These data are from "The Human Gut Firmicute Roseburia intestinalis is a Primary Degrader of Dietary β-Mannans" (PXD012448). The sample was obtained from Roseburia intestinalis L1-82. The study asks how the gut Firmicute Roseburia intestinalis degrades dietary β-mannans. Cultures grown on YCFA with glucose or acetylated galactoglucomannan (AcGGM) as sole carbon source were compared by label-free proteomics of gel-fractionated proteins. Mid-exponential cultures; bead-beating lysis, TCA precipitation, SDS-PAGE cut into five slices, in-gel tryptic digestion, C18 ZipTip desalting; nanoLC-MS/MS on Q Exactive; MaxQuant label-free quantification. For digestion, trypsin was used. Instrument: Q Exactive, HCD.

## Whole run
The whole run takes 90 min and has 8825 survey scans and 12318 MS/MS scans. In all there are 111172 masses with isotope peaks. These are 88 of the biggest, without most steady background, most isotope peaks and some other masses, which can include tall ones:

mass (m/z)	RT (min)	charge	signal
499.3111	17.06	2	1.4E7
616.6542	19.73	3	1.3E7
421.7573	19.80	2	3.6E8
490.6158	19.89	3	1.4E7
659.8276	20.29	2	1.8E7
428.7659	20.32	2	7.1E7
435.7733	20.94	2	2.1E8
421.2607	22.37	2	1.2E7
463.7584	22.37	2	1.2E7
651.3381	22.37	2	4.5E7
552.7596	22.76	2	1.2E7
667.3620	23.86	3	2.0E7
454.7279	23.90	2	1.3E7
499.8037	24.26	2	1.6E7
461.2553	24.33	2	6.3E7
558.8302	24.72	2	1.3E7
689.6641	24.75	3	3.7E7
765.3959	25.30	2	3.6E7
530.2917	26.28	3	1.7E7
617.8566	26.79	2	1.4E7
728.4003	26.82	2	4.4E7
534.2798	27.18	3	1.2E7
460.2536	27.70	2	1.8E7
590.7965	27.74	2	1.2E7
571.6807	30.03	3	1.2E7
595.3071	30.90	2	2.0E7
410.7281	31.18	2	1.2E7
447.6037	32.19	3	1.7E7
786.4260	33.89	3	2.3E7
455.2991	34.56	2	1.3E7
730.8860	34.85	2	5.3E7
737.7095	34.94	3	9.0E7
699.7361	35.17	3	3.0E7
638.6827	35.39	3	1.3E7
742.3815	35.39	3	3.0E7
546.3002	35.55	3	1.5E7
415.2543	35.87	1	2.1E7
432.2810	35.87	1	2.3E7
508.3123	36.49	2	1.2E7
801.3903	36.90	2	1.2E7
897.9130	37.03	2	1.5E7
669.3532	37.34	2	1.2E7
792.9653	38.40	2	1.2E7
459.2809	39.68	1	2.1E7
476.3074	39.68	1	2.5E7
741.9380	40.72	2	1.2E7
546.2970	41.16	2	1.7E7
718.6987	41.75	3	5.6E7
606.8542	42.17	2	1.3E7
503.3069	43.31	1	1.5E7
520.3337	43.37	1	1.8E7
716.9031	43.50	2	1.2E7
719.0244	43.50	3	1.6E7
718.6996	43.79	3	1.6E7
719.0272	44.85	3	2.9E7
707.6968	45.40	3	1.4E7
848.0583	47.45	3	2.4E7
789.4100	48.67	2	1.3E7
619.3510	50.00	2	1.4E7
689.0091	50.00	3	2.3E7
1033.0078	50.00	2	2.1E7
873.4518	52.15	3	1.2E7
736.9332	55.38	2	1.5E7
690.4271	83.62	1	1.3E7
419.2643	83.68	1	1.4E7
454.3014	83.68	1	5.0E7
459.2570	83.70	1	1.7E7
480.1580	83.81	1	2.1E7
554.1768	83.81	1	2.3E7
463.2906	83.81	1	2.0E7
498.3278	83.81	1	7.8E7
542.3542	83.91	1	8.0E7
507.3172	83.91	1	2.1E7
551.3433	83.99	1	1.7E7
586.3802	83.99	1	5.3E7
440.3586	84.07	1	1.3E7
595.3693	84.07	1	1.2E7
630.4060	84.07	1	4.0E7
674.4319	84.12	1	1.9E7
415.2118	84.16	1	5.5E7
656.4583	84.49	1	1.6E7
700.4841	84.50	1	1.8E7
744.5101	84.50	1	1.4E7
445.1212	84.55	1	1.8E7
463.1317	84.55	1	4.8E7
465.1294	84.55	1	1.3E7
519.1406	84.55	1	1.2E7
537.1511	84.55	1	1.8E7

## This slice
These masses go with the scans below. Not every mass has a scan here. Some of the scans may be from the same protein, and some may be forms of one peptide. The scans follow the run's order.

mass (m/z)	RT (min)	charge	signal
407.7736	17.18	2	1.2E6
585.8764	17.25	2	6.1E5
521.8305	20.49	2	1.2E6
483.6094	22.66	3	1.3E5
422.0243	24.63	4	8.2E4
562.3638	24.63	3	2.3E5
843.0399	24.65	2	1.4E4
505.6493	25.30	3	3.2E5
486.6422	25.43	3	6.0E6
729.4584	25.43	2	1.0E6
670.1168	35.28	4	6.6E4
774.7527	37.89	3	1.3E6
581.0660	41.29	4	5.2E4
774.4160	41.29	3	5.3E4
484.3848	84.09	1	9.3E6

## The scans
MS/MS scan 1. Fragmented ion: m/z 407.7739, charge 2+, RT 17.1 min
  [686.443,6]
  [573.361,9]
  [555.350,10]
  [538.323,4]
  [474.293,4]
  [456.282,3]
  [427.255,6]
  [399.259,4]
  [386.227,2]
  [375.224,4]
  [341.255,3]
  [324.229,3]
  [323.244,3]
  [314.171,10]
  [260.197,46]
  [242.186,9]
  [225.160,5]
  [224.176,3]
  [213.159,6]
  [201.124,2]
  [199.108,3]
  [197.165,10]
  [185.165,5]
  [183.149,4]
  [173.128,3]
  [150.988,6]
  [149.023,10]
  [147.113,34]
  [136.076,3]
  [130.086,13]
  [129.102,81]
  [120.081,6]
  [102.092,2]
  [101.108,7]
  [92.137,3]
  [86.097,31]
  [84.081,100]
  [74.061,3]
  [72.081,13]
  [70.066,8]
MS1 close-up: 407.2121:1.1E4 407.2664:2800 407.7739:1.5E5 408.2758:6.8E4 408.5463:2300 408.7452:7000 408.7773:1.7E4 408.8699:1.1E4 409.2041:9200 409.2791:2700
Assignment: KLVVDIK (99%)
Protein: Small ribosomal subunit protein uS3 (rpsC, C7GCZ9)
Labelled peaks: Imm-K-17 = 84.081; y1-18 = 129.102; y2 = 260.197; y1 = 147.113; Imm-L/I = 86.097; Imm-V = 72.081; y1-17 = 130.086; b5 = 555.350; internal-VVD = 314.171; y5 = 573.361; b2 = 242.186; a1 = 101.108; internal-LV = 213.159; internal-LVVD = 427.255; y6 = 686.443; internal-LV-28 = 185.165; b2-17 = 225.160; y3 = 375.224; y4 = 474.293; precursor-17^2 = 399.259; b5-17 = 538.323; b2-18 = 224.176; y4-18 = 456.282; b3 = 341.255; b3-18 = 323.244; b3-17 = 324.229

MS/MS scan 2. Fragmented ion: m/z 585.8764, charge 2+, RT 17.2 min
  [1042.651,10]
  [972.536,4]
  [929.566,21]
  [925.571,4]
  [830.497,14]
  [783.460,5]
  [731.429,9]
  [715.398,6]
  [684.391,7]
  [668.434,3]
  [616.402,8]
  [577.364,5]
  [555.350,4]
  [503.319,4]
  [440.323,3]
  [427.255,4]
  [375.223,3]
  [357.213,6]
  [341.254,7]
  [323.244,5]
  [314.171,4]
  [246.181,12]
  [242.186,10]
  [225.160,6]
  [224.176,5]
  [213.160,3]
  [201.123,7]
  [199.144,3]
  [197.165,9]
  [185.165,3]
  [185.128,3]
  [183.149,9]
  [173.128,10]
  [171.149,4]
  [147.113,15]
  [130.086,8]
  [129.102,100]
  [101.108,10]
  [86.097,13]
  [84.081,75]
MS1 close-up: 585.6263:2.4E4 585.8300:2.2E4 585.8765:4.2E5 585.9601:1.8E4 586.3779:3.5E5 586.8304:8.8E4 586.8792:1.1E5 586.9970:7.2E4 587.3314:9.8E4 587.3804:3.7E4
Relative to scan 1, the neutral mass is about 356.20 Da heavier. Recurring here: that scan's b2, b3, b5 and y1. Shifted by that mass: that scan's y2 to 616.402 (y5 here), y3 to 731.429 (y6 here), y4 to 830.497 (y7 here), y5 to 929.566 (y8 here), y6 to 1042.651 (y9 here).
Assignment: KLVVDIKEVK (99%)
Protein: Small ribosomal subunit protein uS3 (rpsC, C7GCZ9)
Labelled peaks: y1-18 = 129.102; Imm-K-17 = 84.081; y8 = 929.566; y1 = 147.113; y7 = 830.497; Imm-L/I = 86.097; y2 = 246.181; a1 = 101.108; y9 = 1042.651; b2 = 242.186; y6 = 731.429; y5 = 616.402; y1-17 = 130.086; b3 = 341.254; y3-18 = 357.213; b2-17 = 225.160; b2-18 = 224.176; precursor-17^2 = 577.364; b3-18 = 323.244; internal-LVVD = 427.255; y4 = 503.319; b8 = 925.571; internal-VV-28 = 171.149; b5 = 555.350; internal-VVD = 314.171; y3 = 375.223; internal-LV-28 = 185.165; internal-LV = 213.160; b4 = 440.323; b6 = 668.434; internal-VV = 199.144

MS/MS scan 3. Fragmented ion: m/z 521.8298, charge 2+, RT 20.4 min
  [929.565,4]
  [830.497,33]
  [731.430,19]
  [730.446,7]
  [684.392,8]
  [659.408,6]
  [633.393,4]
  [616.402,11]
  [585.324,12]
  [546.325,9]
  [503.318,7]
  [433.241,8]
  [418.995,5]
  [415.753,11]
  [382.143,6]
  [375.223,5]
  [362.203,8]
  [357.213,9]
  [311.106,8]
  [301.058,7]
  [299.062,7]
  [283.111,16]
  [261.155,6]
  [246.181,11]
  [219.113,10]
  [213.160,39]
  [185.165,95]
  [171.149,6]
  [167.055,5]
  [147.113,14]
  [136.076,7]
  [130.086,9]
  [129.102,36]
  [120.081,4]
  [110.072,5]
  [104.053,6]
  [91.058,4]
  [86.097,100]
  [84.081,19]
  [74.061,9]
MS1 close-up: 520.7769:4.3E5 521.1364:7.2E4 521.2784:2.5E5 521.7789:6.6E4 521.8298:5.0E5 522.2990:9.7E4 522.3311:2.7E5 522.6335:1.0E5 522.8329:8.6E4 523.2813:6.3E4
Compared with scan 2, the neutral mass is about 128.09 Da lighter. The peaks in common include scan 2's y1, y2, y3, y4, y5, y6, y7 and y8. Moved by the same mass: that scan's b3 to 213.160 (b2 here).
Assignment: LVVDIKEVK (99%)
Protein: Small ribosomal subunit protein uS3 (rpsC, C7GCZ9)
Labelled peaks: Imm-L/I = 86.097; a2 = 185.165; b2 = 213.160; y1-18 = 129.102; y7 = 830.497; Imm-K-17 = 84.081; y6 = 731.430; y1 = 147.113; y7^2 = 415.753; y5 = 616.402; y2 = 246.181; y1-17 = 130.086; y3-18 = 357.213; y4 = 503.318; y3 = 375.223; y8 = 929.565
Looks chimeric with: M(ox)YAIIATGGK [z=2] - y3 = 261.155; b2 = 311.106; y4 = 362.203; b3 = 382.143; y5 = 433.241; y6 = 546.325; y7 = 659.408; y8 = 730.446

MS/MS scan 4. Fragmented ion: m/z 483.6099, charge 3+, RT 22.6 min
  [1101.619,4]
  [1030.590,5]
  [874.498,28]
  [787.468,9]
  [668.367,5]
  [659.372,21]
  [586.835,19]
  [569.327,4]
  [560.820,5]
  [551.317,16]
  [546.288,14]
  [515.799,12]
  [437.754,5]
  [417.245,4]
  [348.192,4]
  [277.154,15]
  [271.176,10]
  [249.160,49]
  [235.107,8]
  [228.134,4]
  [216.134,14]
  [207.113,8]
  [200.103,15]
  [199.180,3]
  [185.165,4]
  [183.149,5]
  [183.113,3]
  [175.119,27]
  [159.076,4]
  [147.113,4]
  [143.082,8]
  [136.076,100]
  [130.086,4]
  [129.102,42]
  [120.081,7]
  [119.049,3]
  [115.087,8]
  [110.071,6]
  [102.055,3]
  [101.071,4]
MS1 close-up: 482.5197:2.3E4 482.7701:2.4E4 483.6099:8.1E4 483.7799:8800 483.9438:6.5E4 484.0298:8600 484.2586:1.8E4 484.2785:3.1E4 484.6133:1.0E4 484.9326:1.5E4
Assignment: LYAAGVSKIEIER (99%)
Protein: Small ribosomal subunit protein uS3 (rpsC, C7GCZ9)
Labelled peaks: Imm-Y = 136.076; a2 = 249.160; y7 = 874.498; y1 = 175.119; y5 = 659.372; y11^2 = 586.835; y10^2 = 551.317; b2 = 277.154; internal-AAG = 200.103; internal-SK = 216.134; y4 = 546.288; y9^2 = 515.799; y6 = 787.468; internal-YA-28 = 207.113; internal-AA-28 = 115.087; internal-AA = 143.082; internal-YA = 235.107; y9 = 1030.590; y7^2 = 437.754; y12^2 = 668.367; internal-AGV = 228.134; y3 = 417.245; b3 = 348.192; y10 = 1101.619; Imm-E = 102.055

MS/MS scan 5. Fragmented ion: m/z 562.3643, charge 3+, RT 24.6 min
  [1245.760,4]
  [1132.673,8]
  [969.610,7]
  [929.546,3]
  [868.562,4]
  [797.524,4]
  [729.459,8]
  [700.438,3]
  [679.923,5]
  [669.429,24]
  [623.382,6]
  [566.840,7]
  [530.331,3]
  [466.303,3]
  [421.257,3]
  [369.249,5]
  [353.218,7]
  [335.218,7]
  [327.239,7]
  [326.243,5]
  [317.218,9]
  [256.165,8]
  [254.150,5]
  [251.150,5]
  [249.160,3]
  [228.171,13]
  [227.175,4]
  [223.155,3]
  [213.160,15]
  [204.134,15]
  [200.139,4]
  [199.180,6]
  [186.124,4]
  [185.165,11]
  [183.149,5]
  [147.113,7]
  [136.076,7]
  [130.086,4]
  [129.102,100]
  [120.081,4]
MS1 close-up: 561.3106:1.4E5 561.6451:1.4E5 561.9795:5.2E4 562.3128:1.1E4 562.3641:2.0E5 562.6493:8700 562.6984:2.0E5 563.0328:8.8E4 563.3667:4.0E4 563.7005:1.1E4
Assignment: VKVIIYTAKPGVVIGK (99%)
Protein: Small ribosomal subunit protein uS3 (rpsC, C7GCZ9)
Labelled peaks: y1-18 = 129.102; y7 = 669.429; y2 = 204.134; internal-VI = 213.160; b2 = 228.171; internal-VI-28 = 185.165; y3 = 317.218; y11 = 1132.673; internal-GVV = 256.165; y14^2 = 729.459; internal-PGVV = 353.218; Imm-Y = 136.076; y1 = 147.113; y7^2 = 335.218; y10 = 969.610; y11^2 = 566.840; b3 = 327.239; internal-II-28 = 199.180; y12^2 = 623.382; internal-PGV = 254.150; internal-VII = 326.243; y13^2 = 679.923; internal-GVVI = 369.249; internal-II = 227.175; internal-AK = 200.139; y1-17 = 130.086; y8 = 797.524; y9 = 868.562; y12 = 1245.760; y2-18 = 186.124; internal-PGVVI = 466.303

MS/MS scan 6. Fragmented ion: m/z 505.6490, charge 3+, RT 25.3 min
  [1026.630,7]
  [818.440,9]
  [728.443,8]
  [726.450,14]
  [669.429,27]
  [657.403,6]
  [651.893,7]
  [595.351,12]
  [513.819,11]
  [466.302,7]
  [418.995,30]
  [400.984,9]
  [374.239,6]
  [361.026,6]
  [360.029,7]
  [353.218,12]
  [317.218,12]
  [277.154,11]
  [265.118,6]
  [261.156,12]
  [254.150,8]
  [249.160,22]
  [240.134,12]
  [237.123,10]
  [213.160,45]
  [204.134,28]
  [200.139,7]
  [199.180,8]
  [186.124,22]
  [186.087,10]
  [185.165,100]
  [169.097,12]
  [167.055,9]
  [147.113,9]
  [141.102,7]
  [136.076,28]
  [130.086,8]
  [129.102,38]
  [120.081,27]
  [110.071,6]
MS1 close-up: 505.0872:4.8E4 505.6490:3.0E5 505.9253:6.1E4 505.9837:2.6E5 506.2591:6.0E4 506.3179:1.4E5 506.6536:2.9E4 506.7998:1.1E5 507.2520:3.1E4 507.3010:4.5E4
Relative to scan 5, the neutral mass is about 170.15 Da lighter. Recurring here: scan 5's y1, y2, y3 and y7.
Assignment: VIIYTAK(cam)PGVVIGK (65%); another sequence or form (35%)
Protein: Small ribosomal subunit protein uS3 (rpsC, C7GCZ9), if the peptide is right
Labelled peaks: a2 = 185.165; b2 = 213.160; y1-18 = 129.102; Imm-Y = 136.076; y2 = 204.134; y7 = 669.429; internal-IY-28 = 249.160; y2-18 = 186.124; internal-PGVV = 353.218; y3 = 317.218; y11^2 = 595.351; internal-IY = 277.154; y10^2 = 513.819; internal-YT-28 = 237.123; y1 = 147.113; y1-17 = 130.086; internal-PGV = 254.150; y12^2 = 651.893; y10 = 1026.630; internal-PGVVI = 466.302; internal-YT = 265.118

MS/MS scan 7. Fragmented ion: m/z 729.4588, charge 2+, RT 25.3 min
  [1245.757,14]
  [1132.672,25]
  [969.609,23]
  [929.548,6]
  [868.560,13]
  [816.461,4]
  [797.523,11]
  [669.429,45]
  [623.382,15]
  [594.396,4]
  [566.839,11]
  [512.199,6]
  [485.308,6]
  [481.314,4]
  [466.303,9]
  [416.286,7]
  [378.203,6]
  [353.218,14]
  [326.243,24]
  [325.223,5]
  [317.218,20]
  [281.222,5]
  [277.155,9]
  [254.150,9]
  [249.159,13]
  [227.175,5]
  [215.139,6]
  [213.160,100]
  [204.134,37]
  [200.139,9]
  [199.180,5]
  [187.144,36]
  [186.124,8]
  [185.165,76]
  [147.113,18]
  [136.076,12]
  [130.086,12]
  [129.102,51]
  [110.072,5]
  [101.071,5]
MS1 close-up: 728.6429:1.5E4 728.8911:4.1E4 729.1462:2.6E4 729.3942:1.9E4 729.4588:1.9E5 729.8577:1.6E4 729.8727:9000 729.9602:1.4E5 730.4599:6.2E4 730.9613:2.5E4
Relative to scan 5, this peptide measures about 227.17 Da lighter. The peaks in common include that scan's y7, y8, y9, y10, y11, y11^2, y12 and y12^2.
Assignment: VIIYTAKPGVVIGK (99%)
Protein: Small ribosomal subunit protein uS3 (rpsC, C7GCZ9)
Labelled peaks: b2 = 213.160; a2 = 185.165; y1-18 = 129.102; y7 = 669.429; y2 = 204.134; y11 = 1132.672; b3 = 326.243; y10 = 969.609; y3 = 317.218; y1 = 147.113; y12^2 = 623.382; y12 = 1245.757; internal-PGVV = 353.218; y9 = 868.560; internal-IY-28 = 249.159; Imm-Y = 136.076; y1-17 = 130.086; y8 = 797.523; y11^2 = 566.839; internal-IY = 277.155; internal-AK = 200.139; internal-PGV = 254.150; internal-PGVVI = 466.303; y2-18 = 186.124; y4 = 416.286; y10^2 = 485.308; internal-IYT = 378.203; internal-II = 227.175; internal-II-28 = 199.180

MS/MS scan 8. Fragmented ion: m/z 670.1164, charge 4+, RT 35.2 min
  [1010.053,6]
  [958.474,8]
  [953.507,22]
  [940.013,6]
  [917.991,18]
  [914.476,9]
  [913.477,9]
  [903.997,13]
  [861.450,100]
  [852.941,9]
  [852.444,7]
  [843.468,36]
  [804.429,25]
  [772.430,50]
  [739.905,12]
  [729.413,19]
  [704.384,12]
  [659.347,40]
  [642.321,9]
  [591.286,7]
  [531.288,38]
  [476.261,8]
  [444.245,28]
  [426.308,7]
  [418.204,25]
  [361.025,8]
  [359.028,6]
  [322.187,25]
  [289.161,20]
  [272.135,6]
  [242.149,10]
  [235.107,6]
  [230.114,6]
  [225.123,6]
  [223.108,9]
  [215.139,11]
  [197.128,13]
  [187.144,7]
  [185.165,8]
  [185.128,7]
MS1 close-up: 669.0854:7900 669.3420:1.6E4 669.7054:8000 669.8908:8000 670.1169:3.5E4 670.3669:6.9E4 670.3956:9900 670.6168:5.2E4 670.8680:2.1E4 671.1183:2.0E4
Assignment: EVKRPDRDAQLVAENIALQLENR (90%)
Protein: Small ribosomal subunit protein uS3 (rpsC, C7GCZ9)
Labelled peaks: b15^2 = 861.450; y6 = 772.430; y5 = 659.347; y4 = 531.288; y7 = 843.468; y3 = 418.204; b14^2 = 804.429; b17^2 = 953.507; y2 = 289.161; b16^2 = 917.991; b12^2 = 704.384; b13^2 = 739.905; internal-QL = 242.149; y5-17 = 642.321; b15-17^2 = 852.941; internal-IA = 185.128; b15-18^2 = 852.444; b18^2 = 1010.053; y2-17 = 272.135

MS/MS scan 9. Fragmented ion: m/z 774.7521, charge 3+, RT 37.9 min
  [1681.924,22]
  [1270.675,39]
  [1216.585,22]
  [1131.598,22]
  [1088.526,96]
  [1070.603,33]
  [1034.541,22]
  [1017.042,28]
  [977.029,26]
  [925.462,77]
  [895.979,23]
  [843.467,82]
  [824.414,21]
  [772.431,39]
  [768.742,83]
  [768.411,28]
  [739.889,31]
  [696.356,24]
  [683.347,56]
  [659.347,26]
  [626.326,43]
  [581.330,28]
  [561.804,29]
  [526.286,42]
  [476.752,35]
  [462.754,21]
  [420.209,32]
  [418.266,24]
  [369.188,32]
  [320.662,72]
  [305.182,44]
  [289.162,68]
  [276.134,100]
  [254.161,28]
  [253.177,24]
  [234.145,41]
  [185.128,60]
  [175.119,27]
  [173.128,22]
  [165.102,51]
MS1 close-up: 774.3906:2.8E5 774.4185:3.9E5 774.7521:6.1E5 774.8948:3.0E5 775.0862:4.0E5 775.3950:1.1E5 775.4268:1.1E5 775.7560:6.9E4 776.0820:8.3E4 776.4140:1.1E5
Assignment: RPDRDAQLVAENIALQLENR with an M+1 precursor (99%)
Protein: Small ribosomal subunit protein uS3 (rpsC, C7GCZ9)
Labelled peaks: precursor-17^3 = 768.742; y7 = 843.467; b5^2 = 320.662; y2 = 289.162; internal-IA = 185.128; b12^2 = 683.347; b11^2 = 626.326; b9^2 = 526.286; y11 = 1270.675; y6 = 772.431; b8^2 = 476.752; y9 = 1070.603; b7^2 = 420.209; b3 = 369.188; b13^2 = 739.889; b10^2 = 561.804; b18^2 = 1017.042; precursor-18^3 = 768.411; b2 = 254.161; y1 = 175.119; y5 = 659.347; y17^2 = 977.029; b16^2 = 895.979; y18^2 = 1034.541; y15 = 1681.924

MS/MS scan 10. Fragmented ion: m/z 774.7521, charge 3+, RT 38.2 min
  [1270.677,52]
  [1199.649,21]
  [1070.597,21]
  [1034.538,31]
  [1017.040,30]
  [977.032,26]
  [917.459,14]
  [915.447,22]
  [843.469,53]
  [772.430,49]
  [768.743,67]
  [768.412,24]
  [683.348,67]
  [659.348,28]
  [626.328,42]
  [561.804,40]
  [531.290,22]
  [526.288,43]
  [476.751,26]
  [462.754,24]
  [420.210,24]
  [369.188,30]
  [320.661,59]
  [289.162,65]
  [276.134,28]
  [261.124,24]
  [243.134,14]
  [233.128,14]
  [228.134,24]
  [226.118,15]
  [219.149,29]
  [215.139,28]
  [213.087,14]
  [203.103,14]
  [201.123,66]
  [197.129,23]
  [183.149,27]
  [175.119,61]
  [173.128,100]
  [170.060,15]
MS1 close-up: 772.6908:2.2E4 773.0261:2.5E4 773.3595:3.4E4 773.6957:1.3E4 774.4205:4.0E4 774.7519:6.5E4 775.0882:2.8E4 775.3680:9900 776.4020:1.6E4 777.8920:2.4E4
Assignment: RPDRDAQLVAENIALQLENR with an M+1 precursor (99%)
Protein: Small ribosomal subunit protein uS3 (rpsC, C7GCZ9)
Labelled peaks: b12^2 = 683.348; precursor-17^3 = 768.743; y2 = 289.162; y1 = 175.119; b5^2 = 320.661; y7 = 843.469; y11 = 1270.677; y6 = 772.430; b9^2 = 526.288; b11^2 = 626.328; b10^2 = 561.804; y18^2 = 1034.538; b3 = 369.188; b18^2 = 1017.040; y5 = 659.348; internal-LE-28 = 215.139; b8^2 = 476.751; y17^2 = 977.032; internal-NI = 228.134; precursor-18^3 = 768.412; b7^2 = 420.210; y4 = 531.290; y10 = 1199.649; y9 = 1070.597; internal-LE = 243.134; internal-PD = 213.087

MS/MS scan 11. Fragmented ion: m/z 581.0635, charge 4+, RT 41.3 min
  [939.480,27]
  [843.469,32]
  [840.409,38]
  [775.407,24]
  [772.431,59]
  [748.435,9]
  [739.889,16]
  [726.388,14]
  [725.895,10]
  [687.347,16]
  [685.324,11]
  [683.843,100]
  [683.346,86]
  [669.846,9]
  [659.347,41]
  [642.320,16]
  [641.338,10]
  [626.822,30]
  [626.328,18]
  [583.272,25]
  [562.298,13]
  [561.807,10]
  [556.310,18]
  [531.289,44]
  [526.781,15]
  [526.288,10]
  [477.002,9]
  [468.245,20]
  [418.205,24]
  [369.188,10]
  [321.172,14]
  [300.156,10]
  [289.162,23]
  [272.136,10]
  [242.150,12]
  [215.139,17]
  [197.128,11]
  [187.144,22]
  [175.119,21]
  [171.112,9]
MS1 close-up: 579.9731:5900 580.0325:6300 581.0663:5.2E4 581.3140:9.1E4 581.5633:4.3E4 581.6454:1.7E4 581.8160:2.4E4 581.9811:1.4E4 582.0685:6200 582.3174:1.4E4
Against scan 8, the neutral mass is about 356.21 Da lighter. Recurring here: that scan's y2, y3, y4, y5, y6 and y7. Shifted by that mass, divided by the ion's charge: scan 8's b12^2 to 526.288 (b9^2 here), b13^2 to 561.807 (b10^2 here), b14^2 to 626.328 (b11^2 here), b15^2 to 683.346 (b12^2 here), b16^2 to 739.889 (b13^2 here).
Assignment: RPDRDAQLVAENIALQLENR (99%)
Protein: Small ribosomal subunit protein uS3 (rpsC, C7GCZ9)
Labelled peaks: b12^2+i = 683.843; b12^2 = 683.346; y6 = 772.431; y4 = 531.289; y5 = 659.347; y7 = 843.469; y3 = 418.205; b14^2 = 775.407; y2 = 289.162; y1 = 175.119; b11^2 = 626.328; y5-17 = 642.320; b13^2 = 739.889; y5-18^2 = 321.172; internal-QL = 242.150; internal-VAE = 300.156; y2-17 = 272.136; b10^2 = 561.807; b9^2 = 526.288; b3 = 369.188; y5-18 = 641.338; internal-VA = 171.112

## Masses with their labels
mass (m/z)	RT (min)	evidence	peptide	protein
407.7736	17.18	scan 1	KLVVDIK	rpsC
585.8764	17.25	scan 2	KLVVDIKEVK	rpsC
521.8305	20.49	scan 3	LVVDIKEVK	rpsC
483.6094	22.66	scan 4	LYAAGVSKIEIER	rpsC
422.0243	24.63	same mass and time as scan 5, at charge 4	VKVIIYTAKPGVVIGK	rpsC
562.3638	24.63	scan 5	VKVIIYTAKPGVVIGK	rpsC
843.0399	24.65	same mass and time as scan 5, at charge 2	VKVIIYTAKPGVVIGK	rpsC
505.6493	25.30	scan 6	VIIYTAK(cam)PGVVIGK (uncertain)	rpsC, if the peptide is right
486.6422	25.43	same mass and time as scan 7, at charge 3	VIIYTAKPGVVIGK	rpsC
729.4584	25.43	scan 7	VIIYTAKPGVVIGK	rpsC
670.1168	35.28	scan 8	EVKRPDRDAQLVAENIALQLENR	rpsC
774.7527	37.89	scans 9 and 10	RPDRDAQLVAENIALQLENR with an M+1 precursor	rpsC
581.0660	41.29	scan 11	RPDRDAQLVAENIALQLENR	rpsC
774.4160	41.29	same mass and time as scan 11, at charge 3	RPDRDAQLVAENIALQLENR	rpsC
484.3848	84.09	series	probably a PEG-type polymer or detergent, in a series with steps of C2H4O	-

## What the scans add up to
- Scans 1, 2, 3, 4, 5, 7, 8, 9, 10 and 11: 8 peptides of Small ribosomal subunit protein uS3 (rpsC, C7GCZ9). These scans cover residues 46-58, 63-78 and 97-126 of its 218 residues. Scan 6 may belong here too.